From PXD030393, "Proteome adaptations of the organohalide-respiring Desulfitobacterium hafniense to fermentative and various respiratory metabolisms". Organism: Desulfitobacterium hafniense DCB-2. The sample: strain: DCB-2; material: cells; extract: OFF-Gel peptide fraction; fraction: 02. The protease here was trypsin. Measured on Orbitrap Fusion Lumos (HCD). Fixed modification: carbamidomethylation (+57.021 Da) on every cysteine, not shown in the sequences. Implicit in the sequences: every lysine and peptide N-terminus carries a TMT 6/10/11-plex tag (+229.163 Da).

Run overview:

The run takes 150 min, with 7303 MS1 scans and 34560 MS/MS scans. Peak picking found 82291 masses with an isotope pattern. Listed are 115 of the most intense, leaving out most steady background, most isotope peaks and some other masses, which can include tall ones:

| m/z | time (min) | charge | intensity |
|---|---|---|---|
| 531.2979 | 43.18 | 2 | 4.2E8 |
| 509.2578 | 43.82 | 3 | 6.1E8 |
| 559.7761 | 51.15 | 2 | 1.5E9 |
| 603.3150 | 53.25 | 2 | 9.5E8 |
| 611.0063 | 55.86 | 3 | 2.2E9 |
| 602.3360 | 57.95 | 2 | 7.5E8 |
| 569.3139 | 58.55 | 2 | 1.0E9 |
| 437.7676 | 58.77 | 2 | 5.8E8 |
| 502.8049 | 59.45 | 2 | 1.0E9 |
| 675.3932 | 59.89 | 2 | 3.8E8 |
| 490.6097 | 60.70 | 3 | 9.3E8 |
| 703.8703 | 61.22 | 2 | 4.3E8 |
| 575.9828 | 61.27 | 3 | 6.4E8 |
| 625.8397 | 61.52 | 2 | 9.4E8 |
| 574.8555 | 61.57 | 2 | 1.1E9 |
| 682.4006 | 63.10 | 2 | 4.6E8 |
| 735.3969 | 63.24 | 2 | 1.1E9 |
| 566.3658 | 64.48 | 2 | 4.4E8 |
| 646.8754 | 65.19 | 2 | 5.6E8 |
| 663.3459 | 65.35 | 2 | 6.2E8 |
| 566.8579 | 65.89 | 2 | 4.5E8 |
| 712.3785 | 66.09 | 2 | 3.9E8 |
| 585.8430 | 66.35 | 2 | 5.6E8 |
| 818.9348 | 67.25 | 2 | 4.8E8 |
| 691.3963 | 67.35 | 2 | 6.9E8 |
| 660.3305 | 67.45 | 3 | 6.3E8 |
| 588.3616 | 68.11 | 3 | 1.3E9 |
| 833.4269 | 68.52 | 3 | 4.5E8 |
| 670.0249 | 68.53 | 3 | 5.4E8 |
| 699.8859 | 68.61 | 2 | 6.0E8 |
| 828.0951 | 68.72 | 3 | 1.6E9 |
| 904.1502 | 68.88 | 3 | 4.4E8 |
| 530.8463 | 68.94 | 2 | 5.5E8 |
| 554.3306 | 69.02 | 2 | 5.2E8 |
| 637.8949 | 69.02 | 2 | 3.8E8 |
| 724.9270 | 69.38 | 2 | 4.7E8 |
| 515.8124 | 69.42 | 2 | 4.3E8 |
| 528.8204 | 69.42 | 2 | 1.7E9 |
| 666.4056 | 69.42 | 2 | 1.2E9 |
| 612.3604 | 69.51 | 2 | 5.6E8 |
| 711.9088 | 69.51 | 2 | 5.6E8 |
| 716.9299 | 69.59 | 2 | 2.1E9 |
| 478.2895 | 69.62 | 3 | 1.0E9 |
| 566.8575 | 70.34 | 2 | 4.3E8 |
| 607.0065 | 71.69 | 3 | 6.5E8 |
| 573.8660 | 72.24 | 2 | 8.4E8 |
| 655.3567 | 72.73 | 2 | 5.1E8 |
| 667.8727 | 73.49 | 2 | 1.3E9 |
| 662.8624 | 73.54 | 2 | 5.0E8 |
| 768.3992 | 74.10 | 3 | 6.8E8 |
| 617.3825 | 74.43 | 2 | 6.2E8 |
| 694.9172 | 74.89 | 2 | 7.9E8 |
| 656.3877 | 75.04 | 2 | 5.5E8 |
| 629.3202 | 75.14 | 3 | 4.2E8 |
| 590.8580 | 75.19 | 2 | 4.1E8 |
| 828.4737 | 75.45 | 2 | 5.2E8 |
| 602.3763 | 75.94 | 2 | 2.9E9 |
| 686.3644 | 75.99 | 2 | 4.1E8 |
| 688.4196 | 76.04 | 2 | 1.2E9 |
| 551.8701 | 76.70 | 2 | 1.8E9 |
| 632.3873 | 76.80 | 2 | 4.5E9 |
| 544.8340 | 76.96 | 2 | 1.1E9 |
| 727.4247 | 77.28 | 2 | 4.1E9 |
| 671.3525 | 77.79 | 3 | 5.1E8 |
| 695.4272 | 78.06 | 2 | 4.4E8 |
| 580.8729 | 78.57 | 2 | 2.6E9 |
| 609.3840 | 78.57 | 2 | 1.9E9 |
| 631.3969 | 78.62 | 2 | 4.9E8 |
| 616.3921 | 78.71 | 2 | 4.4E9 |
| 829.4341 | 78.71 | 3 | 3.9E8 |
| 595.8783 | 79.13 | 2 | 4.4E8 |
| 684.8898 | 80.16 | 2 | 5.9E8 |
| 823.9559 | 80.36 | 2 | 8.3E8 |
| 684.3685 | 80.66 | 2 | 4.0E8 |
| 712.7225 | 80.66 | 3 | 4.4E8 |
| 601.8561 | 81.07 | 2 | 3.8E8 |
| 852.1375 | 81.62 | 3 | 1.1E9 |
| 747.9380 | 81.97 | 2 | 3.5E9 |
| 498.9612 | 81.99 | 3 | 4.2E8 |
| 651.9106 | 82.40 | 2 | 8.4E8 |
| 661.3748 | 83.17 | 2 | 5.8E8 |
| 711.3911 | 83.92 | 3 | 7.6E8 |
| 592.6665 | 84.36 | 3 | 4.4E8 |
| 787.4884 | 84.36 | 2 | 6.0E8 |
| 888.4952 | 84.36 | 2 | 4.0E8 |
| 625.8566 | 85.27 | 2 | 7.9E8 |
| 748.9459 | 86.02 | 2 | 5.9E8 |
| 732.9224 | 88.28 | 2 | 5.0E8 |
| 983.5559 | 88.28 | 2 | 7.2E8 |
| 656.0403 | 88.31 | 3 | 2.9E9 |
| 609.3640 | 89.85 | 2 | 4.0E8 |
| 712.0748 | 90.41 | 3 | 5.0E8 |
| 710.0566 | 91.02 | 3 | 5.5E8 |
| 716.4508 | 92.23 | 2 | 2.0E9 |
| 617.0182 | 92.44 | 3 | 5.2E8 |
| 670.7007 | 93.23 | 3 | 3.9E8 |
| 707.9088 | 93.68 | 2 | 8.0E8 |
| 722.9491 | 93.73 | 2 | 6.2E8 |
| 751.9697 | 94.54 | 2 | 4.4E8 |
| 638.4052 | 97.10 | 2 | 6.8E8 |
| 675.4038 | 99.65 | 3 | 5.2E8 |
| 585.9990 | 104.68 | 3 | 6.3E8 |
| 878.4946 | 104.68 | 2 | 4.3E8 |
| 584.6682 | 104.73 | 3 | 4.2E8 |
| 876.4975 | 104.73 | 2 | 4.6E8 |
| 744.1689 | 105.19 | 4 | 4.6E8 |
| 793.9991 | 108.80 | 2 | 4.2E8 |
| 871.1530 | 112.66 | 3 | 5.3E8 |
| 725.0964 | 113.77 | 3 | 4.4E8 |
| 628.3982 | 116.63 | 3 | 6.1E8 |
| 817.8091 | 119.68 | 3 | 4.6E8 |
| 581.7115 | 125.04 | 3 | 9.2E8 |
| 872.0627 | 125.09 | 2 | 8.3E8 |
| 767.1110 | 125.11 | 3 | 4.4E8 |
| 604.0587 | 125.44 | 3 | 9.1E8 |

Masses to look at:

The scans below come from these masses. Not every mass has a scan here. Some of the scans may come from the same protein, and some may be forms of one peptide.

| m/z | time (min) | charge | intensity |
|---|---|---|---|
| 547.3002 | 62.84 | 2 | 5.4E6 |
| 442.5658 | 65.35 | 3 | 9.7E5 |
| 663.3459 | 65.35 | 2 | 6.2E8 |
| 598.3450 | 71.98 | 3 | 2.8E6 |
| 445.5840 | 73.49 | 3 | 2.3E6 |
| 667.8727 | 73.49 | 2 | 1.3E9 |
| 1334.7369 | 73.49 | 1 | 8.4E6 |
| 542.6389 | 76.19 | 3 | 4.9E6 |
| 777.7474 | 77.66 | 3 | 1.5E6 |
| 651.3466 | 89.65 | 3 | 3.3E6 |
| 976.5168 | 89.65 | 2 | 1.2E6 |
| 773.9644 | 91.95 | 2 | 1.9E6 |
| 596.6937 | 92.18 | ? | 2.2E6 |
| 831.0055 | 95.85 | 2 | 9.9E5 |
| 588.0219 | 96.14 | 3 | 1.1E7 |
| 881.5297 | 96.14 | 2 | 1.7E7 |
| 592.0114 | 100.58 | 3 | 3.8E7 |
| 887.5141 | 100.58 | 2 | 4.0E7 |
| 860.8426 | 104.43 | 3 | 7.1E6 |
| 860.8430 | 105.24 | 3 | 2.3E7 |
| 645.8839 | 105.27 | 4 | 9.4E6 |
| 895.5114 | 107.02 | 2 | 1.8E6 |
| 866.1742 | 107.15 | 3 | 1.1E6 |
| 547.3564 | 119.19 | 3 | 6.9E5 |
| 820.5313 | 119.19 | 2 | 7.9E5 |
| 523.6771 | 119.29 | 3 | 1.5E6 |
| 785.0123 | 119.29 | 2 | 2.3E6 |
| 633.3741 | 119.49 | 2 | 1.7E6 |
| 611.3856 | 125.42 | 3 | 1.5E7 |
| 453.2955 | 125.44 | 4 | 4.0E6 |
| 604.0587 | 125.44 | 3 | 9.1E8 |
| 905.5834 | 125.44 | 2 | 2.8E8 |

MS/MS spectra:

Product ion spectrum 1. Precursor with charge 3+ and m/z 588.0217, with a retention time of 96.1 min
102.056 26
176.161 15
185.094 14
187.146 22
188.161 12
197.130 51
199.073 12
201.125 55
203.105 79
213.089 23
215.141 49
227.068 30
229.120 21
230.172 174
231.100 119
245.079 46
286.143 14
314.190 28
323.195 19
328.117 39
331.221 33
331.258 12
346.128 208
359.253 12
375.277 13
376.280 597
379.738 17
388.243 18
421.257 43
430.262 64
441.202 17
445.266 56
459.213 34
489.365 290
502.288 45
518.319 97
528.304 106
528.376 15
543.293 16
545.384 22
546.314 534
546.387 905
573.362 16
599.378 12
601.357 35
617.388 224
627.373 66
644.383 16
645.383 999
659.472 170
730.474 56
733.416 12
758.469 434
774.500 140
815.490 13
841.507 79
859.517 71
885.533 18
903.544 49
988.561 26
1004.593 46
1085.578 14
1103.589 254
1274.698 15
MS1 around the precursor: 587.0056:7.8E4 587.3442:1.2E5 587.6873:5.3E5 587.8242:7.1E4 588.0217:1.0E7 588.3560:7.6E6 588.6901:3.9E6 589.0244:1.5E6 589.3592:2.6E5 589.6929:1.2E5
Fragment annotation:
376.28 → y1+ +K
489.37 → y2+ +L
546.39 → y3+ +G
659.47 → y4+ +L
774.50 → y5+ +D
903.54 → y6+ +E
1004.59 → y7+ +T
331.22 → b1+ +T
388.24 → b2+ +G
445.27 → b3+ +G
546.31 → b4+ +T
645.38 → b5+ +V
758.47 → b6+ +I
859.52 → b7+ +T
988.56 → b8+ +E
1103.59 → b9+ +D
359.25 → y1-NH3+
528.38 → y3-H2O+
885.53 → y6-H2O+
528.30 → b4-H2O+
627.37 → b5-H2O+
841.51 → b7-H2O+
1085.58 → b9-H2O+
518.32 → a4+
617.39 → a5+
730.47 → a6+
187.15 → int IT-CO
197.13 → int IT-H2O
201.13 → int TV
203.11 → int TE-CO
213.09 → int TE-H2O
215.14 → int IT
227.07 → int ED-H2O
229.12 → int DL
231.10 → int TE
245.08 → int ED
286.14 → int DLG
328.12 → int TED-H2O
346.13 → int TED
459.21 → int ITED
102.06 → imm(E)
230.17 → whole tag
Best hit: TGGTVITEDLGLK
P(correct): 99%

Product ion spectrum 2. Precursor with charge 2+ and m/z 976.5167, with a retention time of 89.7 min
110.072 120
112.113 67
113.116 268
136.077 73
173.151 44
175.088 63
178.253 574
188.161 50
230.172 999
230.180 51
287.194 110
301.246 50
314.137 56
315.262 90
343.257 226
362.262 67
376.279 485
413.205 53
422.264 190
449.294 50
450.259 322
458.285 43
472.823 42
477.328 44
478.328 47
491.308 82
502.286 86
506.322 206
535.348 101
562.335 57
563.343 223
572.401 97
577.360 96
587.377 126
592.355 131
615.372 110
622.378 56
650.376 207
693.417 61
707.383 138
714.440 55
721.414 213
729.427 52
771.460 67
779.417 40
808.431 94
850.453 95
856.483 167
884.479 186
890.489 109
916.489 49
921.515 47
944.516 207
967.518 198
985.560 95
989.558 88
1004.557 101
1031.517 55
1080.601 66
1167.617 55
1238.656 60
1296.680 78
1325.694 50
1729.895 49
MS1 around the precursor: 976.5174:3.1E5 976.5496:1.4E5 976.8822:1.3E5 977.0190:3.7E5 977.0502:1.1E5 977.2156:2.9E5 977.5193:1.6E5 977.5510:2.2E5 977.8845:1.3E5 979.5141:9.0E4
Fragment annotation:
376.28 → y1+ +K
491.31 → y2+ +D
592.36 → y3+ +T
707.38 → y4+ +D
808.43 → y5+ +T
921.52 → y6+ +I
287.19 → b1+ +G
450.26 → b2+ +Y
563.34 → b3+ +L
650.38 → b4+ +S
721.41 → b5+ +A
884.48 → b6+ +Y
1031.52 → b7+ +M[Oxidation]
1004.56 → y7-CH4SO+
1167.62 → y8-CH4SO+
1238.66 → y9-CH4SO+
1325.69 → y10-CH4SO+
1080.60 → b8-CH4SO+
1296.68 → b10-CH4SO+
422.26 → a2+
535.35 → a3+
622.38 → a4+
693.42 → a5+
856.48 → a6+
944.52 → precursor-CH4SO++
967.52 → precursor-H2O++
136.08 → imm(Y)
230.17 → whole tag
Best hit: GYLSAYM[Oxidation]ITDTDK
P(correct): 99%

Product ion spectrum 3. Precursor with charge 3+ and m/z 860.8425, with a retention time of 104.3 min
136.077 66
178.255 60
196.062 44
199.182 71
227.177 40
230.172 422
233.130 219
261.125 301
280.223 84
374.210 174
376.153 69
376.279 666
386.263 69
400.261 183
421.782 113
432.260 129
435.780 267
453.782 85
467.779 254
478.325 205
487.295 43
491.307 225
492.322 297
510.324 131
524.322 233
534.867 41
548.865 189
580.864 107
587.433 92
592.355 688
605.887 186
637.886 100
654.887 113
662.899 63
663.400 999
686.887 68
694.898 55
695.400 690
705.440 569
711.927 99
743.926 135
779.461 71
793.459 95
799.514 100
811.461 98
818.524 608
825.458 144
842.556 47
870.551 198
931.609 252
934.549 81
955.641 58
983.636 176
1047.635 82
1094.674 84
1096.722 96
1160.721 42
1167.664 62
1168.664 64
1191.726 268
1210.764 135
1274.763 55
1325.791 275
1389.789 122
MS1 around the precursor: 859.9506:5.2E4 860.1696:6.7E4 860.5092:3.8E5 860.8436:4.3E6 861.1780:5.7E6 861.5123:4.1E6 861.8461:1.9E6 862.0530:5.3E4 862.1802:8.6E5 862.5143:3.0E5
Fragment annotation:
376.28 → y1+ +K
491.31 → y2+ +D
592.36 → y3+ +T
705.44 → y4+ +I
818.52 → y5+ +L
931.61 → y6+ +I
1094.67 → y7+ +Y
1191.73 → y8+ +P
587.43 → b1+ +K
432.26 → b3++ +M[Oxidation]E
934.55 → b4+ +A
467.78 → b4++
1047.64 → b5+ +I
524.32 → b5++
1160.72 → b6+ +L
580.86 → b6++
1274.76 → b7+ +N
637.89 → b7++
1389.79 → b8+ +D
695.40 → b8++
743.93 → b9++ +P
825.46 → b10++ +Y
799.51 → b3-CH4SO+
870.55 → b4-CH4SO+
983.64 → b5-CH4SO+
1096.72 → b6-CH4SO+
1210.76 → b7-CH4SO+
1325.79 → b8-CH4SO+
686.89 → b8-NH3++
199.18 → int IL-CO
227.18 → int IL
233.13 → int PY-CO
261.13 → int PY
374.21 → int PYI
376.15 → int DPY
487.30 → int PYIL
136.08 → imm(Y)
230.17 → whole tag
Best hit: KM[Oxidation]EAILNDPYILITDK
P(correct): 99%

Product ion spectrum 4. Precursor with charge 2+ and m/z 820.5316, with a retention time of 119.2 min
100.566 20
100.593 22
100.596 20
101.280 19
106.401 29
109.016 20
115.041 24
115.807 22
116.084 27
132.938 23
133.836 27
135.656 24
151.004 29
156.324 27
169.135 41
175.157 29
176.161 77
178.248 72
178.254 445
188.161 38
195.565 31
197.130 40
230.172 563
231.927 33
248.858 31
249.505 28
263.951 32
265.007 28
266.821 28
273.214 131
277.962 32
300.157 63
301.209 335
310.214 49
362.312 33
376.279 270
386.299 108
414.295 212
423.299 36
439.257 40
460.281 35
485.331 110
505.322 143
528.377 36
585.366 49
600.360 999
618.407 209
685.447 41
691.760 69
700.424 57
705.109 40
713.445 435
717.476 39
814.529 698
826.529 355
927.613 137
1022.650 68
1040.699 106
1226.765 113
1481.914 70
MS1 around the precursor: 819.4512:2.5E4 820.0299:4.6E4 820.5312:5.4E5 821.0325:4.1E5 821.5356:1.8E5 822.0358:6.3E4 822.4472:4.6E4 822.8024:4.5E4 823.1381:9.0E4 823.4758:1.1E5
Fragment annotation:
376.28 → y1+ +K
505.32 → y2+ +E
618.41 → y3+ +L
717.48 → y4+ +V
814.53 → y5+ +P
927.61 → y6+ +L
1040.70 → y7+ +I
1226.77 → y9+ +AD
301.21 → b1+ +A
414.30 → b2+ +I
485.33 → b3+ +A
600.36 → b4+ +D
713.45 → b5+ +I
826.53 → b6+ +L
1022.65 → b8+ +PV
273.21 → a1+
386.30 → a2+
685.45 → a5+
169.14 → int PV-CO
197.13 → int PV
300.16 → int IAD
310.21 → int LPV
423.30 → int ILPV
439.26 → int DILP
230.17 → whole tag
Best hit: AIADILPVLEK
P(correct): 99%

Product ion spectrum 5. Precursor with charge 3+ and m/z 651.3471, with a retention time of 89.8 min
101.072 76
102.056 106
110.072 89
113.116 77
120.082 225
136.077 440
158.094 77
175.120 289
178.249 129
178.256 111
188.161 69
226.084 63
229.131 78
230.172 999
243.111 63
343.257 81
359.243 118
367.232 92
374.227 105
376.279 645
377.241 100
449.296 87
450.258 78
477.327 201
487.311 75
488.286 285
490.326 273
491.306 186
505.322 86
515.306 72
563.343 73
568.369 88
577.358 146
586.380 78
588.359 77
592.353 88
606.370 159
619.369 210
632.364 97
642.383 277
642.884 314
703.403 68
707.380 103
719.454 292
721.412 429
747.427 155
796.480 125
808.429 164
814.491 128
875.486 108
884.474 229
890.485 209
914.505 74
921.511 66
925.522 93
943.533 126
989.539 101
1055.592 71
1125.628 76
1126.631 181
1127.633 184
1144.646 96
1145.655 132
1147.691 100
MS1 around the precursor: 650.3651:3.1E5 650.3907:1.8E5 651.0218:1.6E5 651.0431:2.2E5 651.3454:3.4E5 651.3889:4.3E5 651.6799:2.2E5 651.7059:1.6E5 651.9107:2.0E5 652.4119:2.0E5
Same neutral mass as scan 2, at another charge and at about the same time. Shared peaks include scan 2's b5+, b6+, y1+, y2+, y3+, y4+, y5+ and y6+.
Fragment annotation:
376.28 → y1+ +K
491.31 → y2+ +D
592.35 → y3+ +T
707.38 → y4+ +D
808.43 → y5+ +T
921.51 → y6+ +I
450.26 → b2+ +GY
563.34 → b3+ +L
721.41 → b5+ +SA
884.47 → b6+ +Y
632.36 → b4-H2O+
703.40 → b5-H2O+
136.08 → imm(Y)
230.17 → whole tag
Best hit: GYLSAYM[Oxidation]ITDTDK
P(correct): 99%

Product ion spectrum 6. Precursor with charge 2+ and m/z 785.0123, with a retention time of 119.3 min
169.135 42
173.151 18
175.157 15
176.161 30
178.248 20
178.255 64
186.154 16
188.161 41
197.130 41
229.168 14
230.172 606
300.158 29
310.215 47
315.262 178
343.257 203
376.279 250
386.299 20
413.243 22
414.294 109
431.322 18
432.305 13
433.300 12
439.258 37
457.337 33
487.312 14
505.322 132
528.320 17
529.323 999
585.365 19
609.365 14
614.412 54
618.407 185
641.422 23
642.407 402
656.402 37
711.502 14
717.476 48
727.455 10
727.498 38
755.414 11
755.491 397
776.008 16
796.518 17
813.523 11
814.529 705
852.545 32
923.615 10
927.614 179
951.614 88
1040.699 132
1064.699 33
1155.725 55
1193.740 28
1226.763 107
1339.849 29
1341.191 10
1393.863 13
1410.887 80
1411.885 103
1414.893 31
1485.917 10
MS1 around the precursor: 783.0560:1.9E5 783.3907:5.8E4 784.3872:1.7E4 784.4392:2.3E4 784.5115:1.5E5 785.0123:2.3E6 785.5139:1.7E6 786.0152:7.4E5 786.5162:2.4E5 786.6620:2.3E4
Compared with scan 4, this peptide measures about 71.04 Da lighter. Shared peaks include that scan's y1+, y2+, y3+, y4+, y5+, y6+, y7+ and y9+. Moved by the same mass: that scan's b2+ to 343.26 (b1+ here), b3+ to 414.29 (b2+ here), b4+ to 529.32 (b3+ here), b5+ to 642.41 (b4+ here), b6+ to 755.49 (b5+ here).
Fragment annotation:
376.28 → y1+ +K
505.32 → y2+ +E
618.41 → y3+ +L
717.48 → y4+ +V
814.53 → y5+ +P
927.61 → y6+ +L
1040.70 → y7+ +I
1155.73 → y8+ +D
1226.76 → y9+ +A
343.26 → b1+ +I
414.29 → b2+ +A
529.32 → b3+ +D
642.41 → b4+ +I
755.49 → b5+ +L
852.55 → b6+ +P
951.61 → b7+ +V
1064.70 → b8+ +L
1193.74 → b9+ +E
487.31 → y2-H2O+
796.52 → y5-H2O+
315.26 → a1+
386.30 → a2+
614.41 → a4+
727.50 → a5+
923.62 → a7+
776.01 → precursor-H2O++
169.14 → int PV-CO
197.13 → int PV
300.16 → int ADI
310.22 → int LPV
413.24 → int ADIL
439.26 → int DILP
230.17 → whole tag
Best hit: IADILPVLEK
P(correct): 99%

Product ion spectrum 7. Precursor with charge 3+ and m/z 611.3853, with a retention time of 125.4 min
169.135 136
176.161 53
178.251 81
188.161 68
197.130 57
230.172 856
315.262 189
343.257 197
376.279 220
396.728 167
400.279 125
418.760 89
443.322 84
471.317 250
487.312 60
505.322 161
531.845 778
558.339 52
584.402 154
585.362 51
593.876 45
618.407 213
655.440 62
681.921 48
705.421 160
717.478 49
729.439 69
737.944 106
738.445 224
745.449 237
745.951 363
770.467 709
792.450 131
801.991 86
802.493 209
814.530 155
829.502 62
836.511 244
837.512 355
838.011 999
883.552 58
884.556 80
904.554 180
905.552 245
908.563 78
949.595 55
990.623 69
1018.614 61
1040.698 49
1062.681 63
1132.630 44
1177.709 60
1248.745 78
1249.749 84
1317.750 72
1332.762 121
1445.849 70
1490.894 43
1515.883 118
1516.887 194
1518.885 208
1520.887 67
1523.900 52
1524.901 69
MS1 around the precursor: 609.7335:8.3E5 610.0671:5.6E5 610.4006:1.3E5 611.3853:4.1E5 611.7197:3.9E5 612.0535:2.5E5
Fragment annotation: nothing assigned
Best hit: not identified

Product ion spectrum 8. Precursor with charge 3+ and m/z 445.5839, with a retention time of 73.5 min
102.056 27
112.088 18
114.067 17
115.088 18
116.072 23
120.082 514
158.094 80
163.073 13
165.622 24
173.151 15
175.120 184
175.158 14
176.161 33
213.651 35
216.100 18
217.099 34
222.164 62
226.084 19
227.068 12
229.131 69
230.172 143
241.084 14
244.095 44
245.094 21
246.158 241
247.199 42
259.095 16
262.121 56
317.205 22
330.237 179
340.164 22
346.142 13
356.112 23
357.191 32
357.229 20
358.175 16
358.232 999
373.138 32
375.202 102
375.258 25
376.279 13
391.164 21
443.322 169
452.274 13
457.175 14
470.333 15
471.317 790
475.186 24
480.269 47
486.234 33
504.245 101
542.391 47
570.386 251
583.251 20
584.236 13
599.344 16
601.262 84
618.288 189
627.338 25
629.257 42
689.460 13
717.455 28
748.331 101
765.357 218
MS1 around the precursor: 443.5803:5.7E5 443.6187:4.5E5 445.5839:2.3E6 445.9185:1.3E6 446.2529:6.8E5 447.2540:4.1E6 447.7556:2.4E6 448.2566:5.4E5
Fragment annotation:
175.12 → y1+ +R
246.16 → y2+ +A
375.20 → y3+ +E
504.25 → y4+ +E
618.29 → y5+ +N
765.36 → y6+ +F
358.23 → b1+ +Q
471.32 → b2+ +I
570.39 → b3+ +V
717.46 → b4+ +F
158.09 → y1-NH3+
229.13 → y2-NH3+
357.19 → y3-H2O+
358.18 → y3-NH3+
486.23 → y4-H2O+
601.26 → y5-NH3+
748.33 → y6-NH3+
330.24 → a1+
443.32 → a2+
542.39 → a3+
689.46 → a4+
216.10 → int NE-CO
226.08 → int NE-H2O
241.08 → int EE-H2O
244.10 → int NE
259.10 → int EE
262.12 → int FN
373.14 → int NEE
391.16 → int FNE
102.06 → imm(E)
112.09 → imm(R-NH3)
120.08 → imm(F)
230.17 → whole tag
Best hit: QIVFNEEAR
P(correct): 99%

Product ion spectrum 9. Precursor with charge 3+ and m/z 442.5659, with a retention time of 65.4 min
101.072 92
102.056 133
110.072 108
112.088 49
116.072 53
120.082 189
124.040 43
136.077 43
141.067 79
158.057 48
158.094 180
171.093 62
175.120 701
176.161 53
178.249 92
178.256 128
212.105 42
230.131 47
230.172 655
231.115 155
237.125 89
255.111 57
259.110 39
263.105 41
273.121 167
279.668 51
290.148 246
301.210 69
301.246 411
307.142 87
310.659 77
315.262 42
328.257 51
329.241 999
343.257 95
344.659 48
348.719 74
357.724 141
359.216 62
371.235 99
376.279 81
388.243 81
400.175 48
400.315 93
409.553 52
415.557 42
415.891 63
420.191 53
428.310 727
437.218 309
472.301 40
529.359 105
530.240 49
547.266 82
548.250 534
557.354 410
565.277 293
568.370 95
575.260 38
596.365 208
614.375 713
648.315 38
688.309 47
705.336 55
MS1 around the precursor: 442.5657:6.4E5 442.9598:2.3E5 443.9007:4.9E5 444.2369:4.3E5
Fragment annotation:
175.12 → y1+ +R
290.15 → y2+ +D
437.22 → y3+ +F
565.28 → y4+ +Q
329.24 → b1+ +V
428.31 → b2+ +V
557.35 → b3+ +E
614.38 → b4+ +G
158.09 → y1-NH3+
273.12 → y2-NH3+
420.19 → y3-NH3+
547.27 → y4-H2O+
548.25 → y4-NH3+
648.32 → y5-CH4SO+
705.34 → y6-CH4SO+
596.37 → b4-H2O+
301.25 → a1+
400.32 → a2+
529.36 → a3+
263.11 → int FD
101.07 → imm(Q)
102.06 → imm(E)
112.09 → imm(R-NH3)
120.08 → imm(F)
230.17 → whole tag
Best hit: VVEGM[Oxidation]QFDR
P(correct): 99%

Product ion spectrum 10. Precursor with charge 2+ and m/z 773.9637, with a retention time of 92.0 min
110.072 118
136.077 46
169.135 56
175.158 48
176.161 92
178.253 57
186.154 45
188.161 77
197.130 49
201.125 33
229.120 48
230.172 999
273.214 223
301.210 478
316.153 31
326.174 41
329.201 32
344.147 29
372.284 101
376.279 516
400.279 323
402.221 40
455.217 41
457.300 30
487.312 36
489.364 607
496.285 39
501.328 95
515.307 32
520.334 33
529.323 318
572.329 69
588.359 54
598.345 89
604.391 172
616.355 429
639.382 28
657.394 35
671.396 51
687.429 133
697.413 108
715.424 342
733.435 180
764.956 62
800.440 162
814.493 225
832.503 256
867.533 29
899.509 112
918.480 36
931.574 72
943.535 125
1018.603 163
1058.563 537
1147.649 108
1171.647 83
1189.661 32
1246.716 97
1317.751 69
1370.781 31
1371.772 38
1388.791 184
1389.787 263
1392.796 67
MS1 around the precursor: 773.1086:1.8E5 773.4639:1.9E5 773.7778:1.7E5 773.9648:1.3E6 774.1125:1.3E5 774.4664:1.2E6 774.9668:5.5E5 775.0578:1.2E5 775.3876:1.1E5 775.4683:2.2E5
Fragment annotation:
376.28 → y1+ +K
489.36 → y2+ +I
604.39 → y3+ +D
733.44 → y4+ +E
832.50 → y5+ +V
931.57 → y6+ +V
1018.60 → y7+ +S
1147.65 → y8+ +E
1246.72 → y9+ +V
301.21 → b1+ +A
400.28 → b2+ +V
529.32 → b3+ +E
616.36 → b4+ +S
715.42 → b5+ +V
814.49 → b6+ +V
943.54 → b7+ +E
1058.56 → b8+ +D
1171.65 → b9+ +I
598.35 → b4-H2O+
697.41 → b5-H2O+
273.21 → a1+
372.28 → a2+
501.33 → a3+
588.36 → a4+
687.43 → a5+
764.96 → precursor-H2O++
201.13 → int VE-CO
229.12 → int VE
316.15 → int VES
344.15 → int VED
230.17 → whole tag
Best hit: AVESVVEDIK
P(correct): 99%

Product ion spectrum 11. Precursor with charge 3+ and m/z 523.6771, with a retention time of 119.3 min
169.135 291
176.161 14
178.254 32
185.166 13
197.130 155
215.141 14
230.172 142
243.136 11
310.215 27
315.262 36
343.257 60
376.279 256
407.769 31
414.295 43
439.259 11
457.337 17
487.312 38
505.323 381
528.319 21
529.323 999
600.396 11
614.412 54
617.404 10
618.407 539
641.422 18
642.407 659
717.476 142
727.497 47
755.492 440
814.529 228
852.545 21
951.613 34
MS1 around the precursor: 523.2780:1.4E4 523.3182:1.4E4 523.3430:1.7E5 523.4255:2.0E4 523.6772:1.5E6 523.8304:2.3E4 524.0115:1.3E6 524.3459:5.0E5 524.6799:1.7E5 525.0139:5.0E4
Same neutral mass as scan 6, in a different charge state and at about the same time. The peaks in common include scan 6's b5+, b6+, b7+, y1+, y2+, y3+, y4+ and y5+.
Fragment annotation:
376.28 → y1+ +K
505.32 → y2+ +E
618.41 → y3+ +L
717.48 → y4+ +V
814.53 → y5+ +P
407.77 → y5++
343.26 → b1+ +I
414.30 → b2+ +A
529.32 → b3+ +D
642.41 → b4+ +I
755.49 → b5+ +L
852.55 → b6+ +P
951.61 → b7+ +V
487.31 → y2-H2O+
600.40 → y3-H2O+
315.26 → a1+
614.41 → a4+
727.50 → a5+
169.14 → int PV-CO
197.13 → int PV
215.14 → int LE-CO
243.14 → int LE
310.22 → int LPV
439.26 → int DILP
230.17 → whole tag
Best hit: IADILPVLEK
P(correct): 99%

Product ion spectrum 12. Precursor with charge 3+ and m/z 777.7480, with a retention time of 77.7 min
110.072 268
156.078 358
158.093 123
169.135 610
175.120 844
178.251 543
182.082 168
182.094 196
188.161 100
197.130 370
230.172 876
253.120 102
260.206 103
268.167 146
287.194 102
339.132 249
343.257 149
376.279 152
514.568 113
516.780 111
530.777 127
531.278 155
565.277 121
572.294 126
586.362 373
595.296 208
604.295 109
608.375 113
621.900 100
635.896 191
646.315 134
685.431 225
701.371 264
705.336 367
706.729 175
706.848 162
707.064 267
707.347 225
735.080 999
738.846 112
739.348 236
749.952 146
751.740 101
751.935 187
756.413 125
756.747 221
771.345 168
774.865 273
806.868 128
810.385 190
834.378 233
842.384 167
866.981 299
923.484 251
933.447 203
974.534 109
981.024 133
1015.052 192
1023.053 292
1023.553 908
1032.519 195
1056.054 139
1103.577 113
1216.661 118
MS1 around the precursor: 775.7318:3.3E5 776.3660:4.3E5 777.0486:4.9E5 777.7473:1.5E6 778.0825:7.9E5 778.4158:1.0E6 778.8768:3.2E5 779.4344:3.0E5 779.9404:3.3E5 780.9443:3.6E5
Fragment annotation: nothing assigned
Best hit: none found

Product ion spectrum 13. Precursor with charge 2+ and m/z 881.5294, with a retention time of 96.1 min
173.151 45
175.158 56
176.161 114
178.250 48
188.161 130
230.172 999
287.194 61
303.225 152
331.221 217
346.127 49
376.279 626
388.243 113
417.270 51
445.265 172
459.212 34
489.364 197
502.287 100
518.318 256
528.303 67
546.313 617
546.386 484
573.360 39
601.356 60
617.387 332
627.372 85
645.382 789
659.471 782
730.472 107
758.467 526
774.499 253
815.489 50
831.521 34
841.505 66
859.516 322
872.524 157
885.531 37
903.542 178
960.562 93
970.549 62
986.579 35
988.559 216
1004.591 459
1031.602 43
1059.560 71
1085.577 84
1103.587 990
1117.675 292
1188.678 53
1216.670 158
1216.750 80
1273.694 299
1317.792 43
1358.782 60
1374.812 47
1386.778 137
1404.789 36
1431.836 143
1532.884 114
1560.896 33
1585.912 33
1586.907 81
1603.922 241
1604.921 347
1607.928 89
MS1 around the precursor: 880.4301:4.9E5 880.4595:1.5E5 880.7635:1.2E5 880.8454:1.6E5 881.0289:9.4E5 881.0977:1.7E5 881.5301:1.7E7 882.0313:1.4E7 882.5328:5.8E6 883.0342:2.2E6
The same neutral mass as scan 1, in a different charge state and at about the same time. The peaks in common include scan 1's b9+, y1+, y2+, y3+, y4+, y5+, y6+ and y7+.
Fragment annotation:
376.28 → y1+ +K
489.36 → y2+ +L
546.39 → y3+ +G
659.47 → y4+ +L
774.50 → y5+ +D
903.54 → y6+ +E
1004.59 → y7+ +T
1117.68 → y8+ +I
1216.75 → y9+ +V
1317.79 → y10+ +T
1374.81 → y11+ +G
1431.84 → y12+ +G
331.22 → b1+ +T
388.24 → b2+ +G
445.27 → b3+ +G
546.31 → b4+ +T
645.38 → b5+ +V
758.47 → b6+ +I
859.52 → b7+ +T
988.56 → b8+ +E
1103.59 → b9+ +D
1216.67 → b10+ +L
1273.69 → b11+ +G
1386.78 → b12+ +L
885.53 → y6-H2O+
986.58 → y7-H2O+
528.30 → b4-H2O+
627.37 → b5-H2O+
841.51 → b7-H2O+
970.55 → b8-H2O+
1085.58 → b9-H2O+
303.23 → a1+
417.27 → a3+
518.32 → a4+
617.39 → a5+
730.47 → a6+
831.52 → a7+
960.56 → a8+
1188.68 → a10+
1358.78 → a12+
872.52 → precursor-H2O++
346.13 → int TED
459.21 → int ITED
230.17 → whole tag
Best hit: TGGTVITEDLGLK
P(correct): 99%

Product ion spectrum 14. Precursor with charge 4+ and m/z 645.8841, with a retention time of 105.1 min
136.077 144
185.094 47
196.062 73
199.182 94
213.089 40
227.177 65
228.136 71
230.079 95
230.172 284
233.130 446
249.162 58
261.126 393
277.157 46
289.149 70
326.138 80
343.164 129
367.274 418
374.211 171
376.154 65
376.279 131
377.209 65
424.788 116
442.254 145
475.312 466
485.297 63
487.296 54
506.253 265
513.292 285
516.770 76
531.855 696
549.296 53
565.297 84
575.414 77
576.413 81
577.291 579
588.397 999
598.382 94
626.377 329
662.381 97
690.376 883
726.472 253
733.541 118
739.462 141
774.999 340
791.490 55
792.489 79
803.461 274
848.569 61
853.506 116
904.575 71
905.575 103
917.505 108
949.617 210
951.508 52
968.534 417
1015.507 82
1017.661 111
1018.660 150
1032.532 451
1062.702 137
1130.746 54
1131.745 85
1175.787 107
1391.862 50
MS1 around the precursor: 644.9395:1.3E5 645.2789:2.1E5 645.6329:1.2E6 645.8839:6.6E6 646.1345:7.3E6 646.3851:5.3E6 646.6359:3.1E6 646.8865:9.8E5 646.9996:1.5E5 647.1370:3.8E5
Fragment annotation:
376.28 → y1+ +K
733.54 → y2+ +K
367.27 → y2++
848.57 → y3+ +D
424.79 → y3++
949.62 → y4+ +T
475.31 → y4++
1062.70 → y5+ +I
531.86 → y5++
1175.79 → y6+ +L
588.40 → y6++
726.47 → y8++ +YI
775.00 → y9++ +P
377.21 → b1+ +M[Oxidation]
506.25 → b2+ +E
577.29 → b3+ +A
690.38 → b4+ +I
803.46 → b5+ +L
917.51 → b6+ +N
1032.53 → b7+ +D
442.25 → b2-CH4SO+
513.29 → b3-CH4SO+
626.38 → b4-CH4SO+
739.46 → b5-CH4SO+
853.51 → b6-CH4SO+
968.53 → b7-CH4SO+
1015.51 → b7-NH3+
549.30 → a3+
662.38 → a4+
185.09 → int DP-CO
199.18 → int IL-CO
213.09 → int DP
227.18 → int IL
228.14 → int LN
230.08 → int ND
233.13 → int PY-CO
249.16 → int YI-CO
261.13 → int PY
277.16 → int YI
343.16 → int LND
374.21 → int PYI
376.15 → int DPY
487.30 → int PYIL
136.08 → imm(Y)
230.17 → whole tag
Best hit: M[Oxidation]EAILNDPYILITDKK
P(correct): 99%

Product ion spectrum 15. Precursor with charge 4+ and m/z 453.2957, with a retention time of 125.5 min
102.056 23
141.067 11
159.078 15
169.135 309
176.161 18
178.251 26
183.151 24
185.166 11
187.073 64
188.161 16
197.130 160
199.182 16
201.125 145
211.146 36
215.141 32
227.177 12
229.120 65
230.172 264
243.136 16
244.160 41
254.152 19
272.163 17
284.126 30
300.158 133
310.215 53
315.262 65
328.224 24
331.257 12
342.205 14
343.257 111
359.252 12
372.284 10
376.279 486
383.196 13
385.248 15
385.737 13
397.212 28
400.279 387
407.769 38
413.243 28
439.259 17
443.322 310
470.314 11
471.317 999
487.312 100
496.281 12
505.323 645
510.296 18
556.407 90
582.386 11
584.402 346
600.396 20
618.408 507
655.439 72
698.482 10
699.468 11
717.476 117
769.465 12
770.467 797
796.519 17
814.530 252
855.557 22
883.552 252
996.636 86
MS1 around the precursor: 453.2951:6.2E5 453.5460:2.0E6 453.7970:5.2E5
Relative to scan 4, this peptide measures about 170.11 Da heavier. Shared peaks include that scan's y1+, y2+, y3+, y4+ and y5+. Shifted by that mass: scan 4's b1+ to 471.32 (b3+ here), b2+ to 584.40 (b4+ here), b3+ to 655.44 (b5+ here), b4+ to 770.47 (b6+ here), b5+ to 883.55 (b7+ here).
Fragment annotation:
376.28 → y1+ +K
505.32 → y2+ +E
618.41 → y3+ +L
717.48 → y4+ +V
814.53 → y5+ +P
407.77 → y5++
343.26 → b1+ +I
400.28 → b2+ +G
471.32 → b3+ +A
584.40 → b4+ +I
655.44 → b5+ +A
770.47 → b6+ +D
883.55 → b7+ +I
996.64 → b8+ +L
359.25 → y1-NH3+
487.31 → y2-H2O+
244.16 → y2-H2O++
600.40 → y3-H2O+
699.47 → y4-H2O+
796.52 → y5-H2O+
315.26 → a1+
372.28 → a2+
443.32 → a3+
556.41 → a4+
855.56 → a7+
159.08 → int AD-CO
169.14 → int PV-CO
183.15 → int LP-CO
187.07 → int AD
197.13 → int PV
199.18 → int IL-CO
201.13 → int DI-CO
211.15 → int LP
215.14 → int LE-CO
227.18 → int IL
229.12 → int DI
243.14 → int LE
300.16 → int IAD
310.22 → int LPV
342.21 → int DIL
413.24 → int IADI
439.26 → int DILP
102.06 → imm(E)
230.17 → whole tag
Best hit: IGAIADILPVLEK
P(correct): 99%

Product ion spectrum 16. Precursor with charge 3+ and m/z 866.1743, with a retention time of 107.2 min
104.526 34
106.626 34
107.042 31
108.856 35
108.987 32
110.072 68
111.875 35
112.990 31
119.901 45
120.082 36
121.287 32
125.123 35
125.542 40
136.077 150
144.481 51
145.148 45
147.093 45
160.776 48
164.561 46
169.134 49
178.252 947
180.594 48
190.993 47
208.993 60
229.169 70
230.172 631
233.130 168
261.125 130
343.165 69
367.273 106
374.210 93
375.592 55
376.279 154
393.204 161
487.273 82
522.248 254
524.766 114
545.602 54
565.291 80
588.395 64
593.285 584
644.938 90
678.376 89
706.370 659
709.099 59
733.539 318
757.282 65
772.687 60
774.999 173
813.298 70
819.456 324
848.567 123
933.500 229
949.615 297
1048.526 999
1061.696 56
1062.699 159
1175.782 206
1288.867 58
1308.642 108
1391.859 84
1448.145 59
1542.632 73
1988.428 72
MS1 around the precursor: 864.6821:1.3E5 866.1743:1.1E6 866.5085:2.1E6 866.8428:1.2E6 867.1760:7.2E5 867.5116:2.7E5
Relative to scan 14, the neutral mass is about 15.99 Da heavier. Recurring here: that scan's y2+, y2++, y3+, y4+, y5+, y6+, y6++ and y9++. Shifted by that mass: that scan's b1+ to 393.20, b2+ to 522.25, b3+ to 593.29, b4+ to 706.37, b5+ to 819.46.
Fragment annotation:
376.28 → y1+ +K
733.54 → y2+ +K
367.27 → y2++
848.57 → y3+ +D
949.62 → y4+ +T
1062.70 → y5+ +I
1175.78 → y6+ +L
588.40 → y6++
1288.87 → y7+ +I
644.94 → y7++
775.00 → y9++ +PY
393.20 → b1+ +M[Dioxidation]
522.25 → b2+ +E
593.29 → b3+ +A
706.37 → b4+ +I
819.46 → b5+ +L
933.50 → b6+ +N
1048.53 → b7+ +D
1308.64 → b9+ +PY
565.29 → a3+
678.38 → a4+
233.13 → int PY-CO
261.13 → int PY
343.17 → int LND
374.21 → int PYI
136.08 → imm(Y)
230.17 → whole tag
Best hit: M[Dioxidation]EAILNDPYILITDKK
P(correct): 90%

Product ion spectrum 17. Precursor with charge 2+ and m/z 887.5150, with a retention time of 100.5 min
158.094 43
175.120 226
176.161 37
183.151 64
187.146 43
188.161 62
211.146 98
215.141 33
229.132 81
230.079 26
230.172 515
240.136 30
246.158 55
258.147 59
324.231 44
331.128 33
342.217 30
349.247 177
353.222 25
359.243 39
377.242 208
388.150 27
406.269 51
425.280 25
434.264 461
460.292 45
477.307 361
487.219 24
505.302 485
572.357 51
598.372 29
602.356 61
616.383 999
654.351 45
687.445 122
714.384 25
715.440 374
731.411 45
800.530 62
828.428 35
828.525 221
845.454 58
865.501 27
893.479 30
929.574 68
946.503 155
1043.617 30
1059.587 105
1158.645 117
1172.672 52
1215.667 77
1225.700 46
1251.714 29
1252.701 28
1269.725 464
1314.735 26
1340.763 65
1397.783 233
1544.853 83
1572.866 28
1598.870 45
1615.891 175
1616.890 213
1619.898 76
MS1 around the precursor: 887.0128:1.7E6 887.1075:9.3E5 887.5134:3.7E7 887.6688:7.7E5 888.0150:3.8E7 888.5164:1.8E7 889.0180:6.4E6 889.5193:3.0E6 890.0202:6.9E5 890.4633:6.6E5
Fragment annotation:
175.12 → y1+ +R
246.16 → y2+ +A
359.24 → y3+ +I
460.29 → y4+ +T
616.38 → y6+ +GV
731.41 → y7+ +D
845.45 → y8+ +N
946.50 → y9+ +T
1059.59 → y10+ +I
1172.67 → y11+ +L
1269.73 → y12+ +P
1340.76 → y13+ +A
1397.78 → y14+ +G
377.24 → b1+ +F
434.26 → b2+ +G
505.30 → b3+ +A
602.36 → b4+ +P
715.44 → b5+ +L
828.53 → b6+ +I
929.57 → b7+ +T
1043.62 → b8+ +N
1158.65 → b9+ +D
1215.67 → b10+ +G
1314.74 → b11+ +V
158.09 → y1-NH3+
229.13 → y2-NH3+
342.22 → y3-NH3+
598.37 → y6-H2O+
714.38 → y7-NH3+
828.43 → y8-NH3+
1251.71 → y12-H2O+
1252.70 → y12-NH3+
349.25 → a1+
406.27 → a2+
477.31 → a3+
687.45 → a5+
800.53 → a6+
183.15 → int PL-CO
187.15 → int IT-CO
211.15 → int PL
215.14 → int IT
230.08 → int ND
240.14 → int GVT-H2O
258.15 → int GVT
324.23 → int PLI
331.13 → int TND
388.15 → int TNDG
425.28 → int PLIT
654.35 → int PLITND
230.17 → whole tag
Best hit: FGAPLITNDGVTIAR
P(correct): 99%

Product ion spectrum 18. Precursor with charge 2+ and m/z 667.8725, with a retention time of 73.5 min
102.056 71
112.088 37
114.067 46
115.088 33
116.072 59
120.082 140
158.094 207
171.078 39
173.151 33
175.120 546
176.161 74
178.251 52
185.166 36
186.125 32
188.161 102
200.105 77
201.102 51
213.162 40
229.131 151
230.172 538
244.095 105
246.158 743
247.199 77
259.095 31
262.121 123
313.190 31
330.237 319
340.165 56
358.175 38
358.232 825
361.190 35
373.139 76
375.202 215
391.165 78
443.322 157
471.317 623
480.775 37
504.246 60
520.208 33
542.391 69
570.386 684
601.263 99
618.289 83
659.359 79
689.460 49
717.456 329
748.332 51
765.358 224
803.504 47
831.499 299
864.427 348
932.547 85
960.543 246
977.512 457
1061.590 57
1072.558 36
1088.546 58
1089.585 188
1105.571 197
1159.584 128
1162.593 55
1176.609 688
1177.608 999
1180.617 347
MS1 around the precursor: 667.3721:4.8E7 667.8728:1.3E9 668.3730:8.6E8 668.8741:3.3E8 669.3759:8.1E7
The same neutral mass as scan 8, in a different charge state and at about the same time. Recurring here: that scan's b3+, b4+, y1+, y2+, y3+, y4+, y5+ and y6+.
Fragment annotation:
175.12 → y1+ +R
246.16 → y2+ +A
375.20 → y3+ +E
504.25 → y4+ +E
618.29 → y5+ +N
765.36 → y6+ +F
864.43 → y7+ +V
977.51 → y8+ +I
358.23 → b1+ +Q
471.32 → b2+ +I
570.39 → b3+ +V
717.46 → b4+ +F
831.50 → b5+ +N
960.54 → b6+ +E
1089.59 → b7+ +E
158.09 → y1-NH3+
229.13 → y2-NH3+
358.18 → y3-NH3+
601.26 → y5-NH3+
748.33 → y6-NH3+
1072.56 → b7-NH3+
330.24 → a1+
443.32 → a2+
542.39 → a3+
689.46 → a4+
803.50 → a5+
932.55 → a6+
1061.59 → a7+
659.36 → precursor-NH3++
185.17 → int IV-CO
213.16 → int IV
244.10 → int NE
259.10 → int EE
262.12 → int FN
361.19 → int VFN
373.14 → int NEE
391.17 → int FNE
520.21 → int FNEE
102.06 → imm(E)
112.09 → imm(R-NH3)
120.08 → imm(F)
230.17 → whole tag
Best hit: QIVFNEEAR
P(correct): 99%

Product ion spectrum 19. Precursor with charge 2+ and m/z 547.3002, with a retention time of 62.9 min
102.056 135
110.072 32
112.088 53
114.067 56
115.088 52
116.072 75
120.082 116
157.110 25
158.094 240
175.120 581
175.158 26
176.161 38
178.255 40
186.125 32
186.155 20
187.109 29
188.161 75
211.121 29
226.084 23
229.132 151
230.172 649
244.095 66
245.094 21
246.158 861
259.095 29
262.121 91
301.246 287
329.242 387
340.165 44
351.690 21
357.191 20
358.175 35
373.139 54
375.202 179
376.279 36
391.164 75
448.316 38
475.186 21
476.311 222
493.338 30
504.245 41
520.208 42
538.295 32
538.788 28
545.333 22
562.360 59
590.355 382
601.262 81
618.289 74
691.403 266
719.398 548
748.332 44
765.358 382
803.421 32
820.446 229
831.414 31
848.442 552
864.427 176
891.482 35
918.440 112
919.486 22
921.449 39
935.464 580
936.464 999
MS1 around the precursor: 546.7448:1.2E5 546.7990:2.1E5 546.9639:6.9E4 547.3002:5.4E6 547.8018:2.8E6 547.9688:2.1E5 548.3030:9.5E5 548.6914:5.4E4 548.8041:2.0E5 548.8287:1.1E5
Relative to scan 8, this peptide measures about 241.14 Da lighter. Recurring here: that scan's y1+, y2+, y3+, y4+, y5+ and y6+. Moved by the same mass: scan 8's b3+ to 329.24 (b1+ here), b4+ to 476.31 (b2+ here).
Fragment annotation:
175.12 → y1+ +R
246.16 → y2+ +A
375.20 → y3+ +E
504.25 → y4+ +E
618.29 → y5+ +N
765.36 → y6+ +F
329.24 → b1+ +V
476.31 → b2+ +F
590.36 → b3+ +N
719.40 → b4+ +E
848.44 → b5+ +E
919.49 → b6+ +A
157.11 → y1-H2O+
158.09 → y1-NH3+
229.13 → y2-NH3+
357.19 → y3-H2O+
358.18 → y3-NH3+
601.26 → y5-NH3+
748.33 → y6-NH3+
831.41 → b5-NH3+
301.25 → a1+
448.32 → a2+
562.36 → a3+
691.40 → a4+
820.45 → a5+
891.48 → a6+
538.30 → precursor-H2O++
538.79 → precursor-NH3++
226.08 → int NE-H2O
244.10 → int NE
259.10 → int EE
262.12 → int FN
373.14 → int NEE
391.16 → int FNE
520.21 → int FNEE
102.06 → imm(E)
112.09 → imm(R-NH3)
120.08 → imm(F)
230.17 → whole tag
Best hit: VFNEEAR
P(correct): 99%

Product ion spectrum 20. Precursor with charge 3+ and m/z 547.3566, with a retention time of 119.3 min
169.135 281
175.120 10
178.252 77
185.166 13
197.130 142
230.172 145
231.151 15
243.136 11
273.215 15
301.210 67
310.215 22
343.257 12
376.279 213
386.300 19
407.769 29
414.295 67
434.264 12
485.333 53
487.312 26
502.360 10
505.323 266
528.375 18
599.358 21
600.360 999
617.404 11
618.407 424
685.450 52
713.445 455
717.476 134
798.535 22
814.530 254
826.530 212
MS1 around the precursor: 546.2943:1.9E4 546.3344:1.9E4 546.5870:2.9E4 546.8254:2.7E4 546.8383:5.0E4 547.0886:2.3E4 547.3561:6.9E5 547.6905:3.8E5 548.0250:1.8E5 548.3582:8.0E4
Same neutral mass as scan 4, in a different charge state and at about the same time. Recurring here: that scan's b4+, b5+, b6+, y1+, y2+, y3+, y4+ and y5+.
Fragment annotation:
376.28 → y1+ +K
505.32 → y2+ +E
618.41 → y3+ +L
717.48 → y4+ +V
814.53 → y5+ +P
407.77 → y5++
301.21 → b1+ +A
414.30 → b2+ +I
485.33 → b3+ +A
600.36 → b4+ +D
713.45 → b5+ +I
826.53 → b6+ +L
487.31 → y2-H2O+
273.22 → a1+
386.30 → a2+
685.45 → a5+
798.54 → a6+
169.14 → int PV-CO
197.13 → int PV
243.14 → int LE
310.22 → int LPV
230.17 → whole tag
Best hit: AIADILPVLEK
P(correct): 99%

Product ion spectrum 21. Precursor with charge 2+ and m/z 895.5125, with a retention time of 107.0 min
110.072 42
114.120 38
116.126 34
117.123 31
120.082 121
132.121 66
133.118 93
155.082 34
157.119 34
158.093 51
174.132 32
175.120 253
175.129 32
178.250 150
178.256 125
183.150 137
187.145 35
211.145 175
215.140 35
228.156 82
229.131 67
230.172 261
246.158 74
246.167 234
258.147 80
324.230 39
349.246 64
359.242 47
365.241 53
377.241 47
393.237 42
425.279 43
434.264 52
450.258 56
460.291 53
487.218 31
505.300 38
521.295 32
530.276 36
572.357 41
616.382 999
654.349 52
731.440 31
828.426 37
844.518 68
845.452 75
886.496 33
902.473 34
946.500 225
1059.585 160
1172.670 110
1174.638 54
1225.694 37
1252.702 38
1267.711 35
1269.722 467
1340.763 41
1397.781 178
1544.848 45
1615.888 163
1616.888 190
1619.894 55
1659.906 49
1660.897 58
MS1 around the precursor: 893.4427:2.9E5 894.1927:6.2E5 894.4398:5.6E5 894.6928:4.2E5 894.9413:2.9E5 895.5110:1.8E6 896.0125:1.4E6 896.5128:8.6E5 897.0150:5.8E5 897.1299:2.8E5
Fragment annotation: nothing assigned
Best hit: no peptide assigned

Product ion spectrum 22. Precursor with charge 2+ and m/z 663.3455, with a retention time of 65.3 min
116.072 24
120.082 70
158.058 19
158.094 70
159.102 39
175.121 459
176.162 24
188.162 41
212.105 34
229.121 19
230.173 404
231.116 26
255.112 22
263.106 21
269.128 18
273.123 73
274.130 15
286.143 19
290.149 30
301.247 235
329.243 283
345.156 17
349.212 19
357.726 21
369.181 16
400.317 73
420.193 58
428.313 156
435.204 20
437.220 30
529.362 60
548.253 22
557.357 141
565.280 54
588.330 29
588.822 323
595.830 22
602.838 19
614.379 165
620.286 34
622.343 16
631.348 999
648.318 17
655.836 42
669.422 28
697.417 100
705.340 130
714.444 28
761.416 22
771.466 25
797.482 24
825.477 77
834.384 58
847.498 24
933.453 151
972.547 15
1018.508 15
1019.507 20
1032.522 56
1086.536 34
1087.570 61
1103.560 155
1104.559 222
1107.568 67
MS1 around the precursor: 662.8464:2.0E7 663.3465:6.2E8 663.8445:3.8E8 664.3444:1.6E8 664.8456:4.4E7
Same neutral mass as scan 9, in a different charge state and at about the same time. The peaks in common include that scan's b1+, b2+, b3+, b4+, y1+, y2+, y3+ and y4+.
Fragment annotation:
175.12 → y1+ +R
290.15 → y2+ +D
437.22 → y3+ +F
565.28 → y4+ +Q
329.24 → b1+ +V
428.31 → b2+ +V
557.36 → b3+ +E
614.38 → b4+ +G
761.42 → b5+ +M[Oxidation]
158.09 → y1-NH3+
273.12 → y2-NH3+
420.19 → y3-NH3+
548.25 → y4-NH3+
648.32 → y5-CH4SO+
705.34 → y6-CH4SO+
834.38 → y7-CH4SO+
933.45 → y8-CH4SO+
697.42 → b5-CH4SO+
825.48 → b6-CH4SO+
972.55 → b7-CH4SO+
1087.57 → b8-CH4SO+
301.25 → a1+
400.32 → a2+
529.36 → a3+
631.35 → precursor-CH4SO++
286.14 → int VEG
120.08 → imm(F)
230.17 → whole tag
Best hit: VVEGM[Oxidation]QFDR
P(correct): 99%

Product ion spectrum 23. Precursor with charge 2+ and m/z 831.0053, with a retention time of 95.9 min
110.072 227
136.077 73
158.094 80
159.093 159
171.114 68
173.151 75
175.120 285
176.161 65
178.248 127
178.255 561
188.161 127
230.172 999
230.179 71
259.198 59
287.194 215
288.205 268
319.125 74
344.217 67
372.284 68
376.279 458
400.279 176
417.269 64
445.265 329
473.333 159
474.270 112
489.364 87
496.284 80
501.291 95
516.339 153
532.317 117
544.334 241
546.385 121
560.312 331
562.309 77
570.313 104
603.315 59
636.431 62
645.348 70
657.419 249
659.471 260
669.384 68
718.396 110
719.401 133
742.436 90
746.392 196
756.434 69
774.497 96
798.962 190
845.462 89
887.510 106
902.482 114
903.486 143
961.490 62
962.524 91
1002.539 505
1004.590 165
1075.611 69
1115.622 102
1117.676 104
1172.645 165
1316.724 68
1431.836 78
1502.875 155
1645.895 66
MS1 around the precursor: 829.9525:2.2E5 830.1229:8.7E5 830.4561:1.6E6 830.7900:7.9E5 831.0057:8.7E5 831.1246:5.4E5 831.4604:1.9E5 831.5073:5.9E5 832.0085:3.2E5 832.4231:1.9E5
Against scan 1, this peptide measures about 101.05 Da lighter. Shared peaks include that scan's y1+, y2+, y3+, y4+, y5+ and y7+. Shifted by that mass: that scan's b2+ to 287.19 (b1+ here), b3+ to 344.22 (b2+ here), b4+ to 445.27 (b3+ here), b5+ to 544.33 (b4+ here), b6+ to 657.42 (b5+ here).
Fragment annotation:
376.28 → y1+ +K
489.36 → y2+ +L
546.39 → y3+ +G
659.47 → y4+ +L
774.50 → y5+ +D
1004.59 → y7+ +TE
1117.68 → y8+ +I
287.19 → b1+ +G
344.22 → b2+ +G
445.27 → b3+ +T
544.33 → b4+ +V
657.42 → b5+ +I
887.51 → b7+ +TE
1002.54 → b8+ +D
1115.62 → b9+ +L
1172.65 → b10+ +G
259.20 → a1+
417.27 → a3+
516.34 → a4+
230.17 → whole tag
Best hit: GGTVITEDLGLK
P(correct): 99%

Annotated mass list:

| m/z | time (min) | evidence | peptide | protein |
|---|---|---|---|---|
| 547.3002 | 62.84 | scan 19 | VFNEEAR | groEL |
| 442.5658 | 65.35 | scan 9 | VVEGM[Oxidation]QFDR | groEL |
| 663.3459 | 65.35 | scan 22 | VVEGM[Oxidation]QFDR | groEL |
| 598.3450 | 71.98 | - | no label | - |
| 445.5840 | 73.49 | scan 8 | QIVFNEEAR | groEL |
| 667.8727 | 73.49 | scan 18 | QIVFNEEAR | groEL |
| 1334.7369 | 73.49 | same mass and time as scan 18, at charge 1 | QIVFNEEAR | groEL |
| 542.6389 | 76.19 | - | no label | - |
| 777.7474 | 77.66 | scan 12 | no label | - |
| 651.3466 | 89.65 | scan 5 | GYLSAYM[Oxidation]ITDTDK | groEL |
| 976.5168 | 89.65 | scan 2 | GYLSAYM[Oxidation]ITDTDK | groEL |
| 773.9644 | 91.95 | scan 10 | AVESVVEDIK | groEL |
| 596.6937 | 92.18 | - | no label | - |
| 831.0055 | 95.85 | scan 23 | GGTVITEDLGLK | groEL |
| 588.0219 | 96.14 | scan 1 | TGGTVITEDLGLK | groEL |
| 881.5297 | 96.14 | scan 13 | TGGTVITEDLGLK | groEL |
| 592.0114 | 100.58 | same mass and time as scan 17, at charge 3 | FGAPLITNDGVTIAR | groEL |
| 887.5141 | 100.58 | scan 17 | FGAPLITNDGVTIAR | groEL |
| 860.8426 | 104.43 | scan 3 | KM[Oxidation]EAILNDPYILITDK | groEL |
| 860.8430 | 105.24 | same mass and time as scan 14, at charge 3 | M[Oxidation]EAILNDPYILITDKK | groEL |
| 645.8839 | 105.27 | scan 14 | M[Oxidation]EAILNDPYILITDKK | groEL |
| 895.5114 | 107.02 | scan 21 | no label | - |
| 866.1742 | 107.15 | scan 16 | M[Dioxidation]EAILNDPYILITDKK | groEL |
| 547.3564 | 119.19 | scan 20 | AIADILPVLEK | groEL |
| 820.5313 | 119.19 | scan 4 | AIADILPVLEK | groEL |
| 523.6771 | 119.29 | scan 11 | IADILPVLEK | groEL |
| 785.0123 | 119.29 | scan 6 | IADILPVLEK | groEL |
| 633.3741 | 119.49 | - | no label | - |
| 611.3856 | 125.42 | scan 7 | no label | - |
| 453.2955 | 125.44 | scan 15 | IGAIADILPVLEK | groEL |
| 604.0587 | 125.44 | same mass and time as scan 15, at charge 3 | IGAIADILPVLEK | groEL |
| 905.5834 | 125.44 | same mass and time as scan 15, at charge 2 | IGAIADILPVLEK | groEL |

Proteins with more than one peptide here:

- Scans 1, 2, 3, 4, 5, 6, 8, 9, 10, 11, 13, 14, 15, 16, 17, 18, 19, 20, 22 and 23: 13 peptides of Chaperonin GroEL (groEL, B8FNT7). These scans cover residues 4-12, 43-57, 122-131, 187-237 and 294-306 of its 544 residues.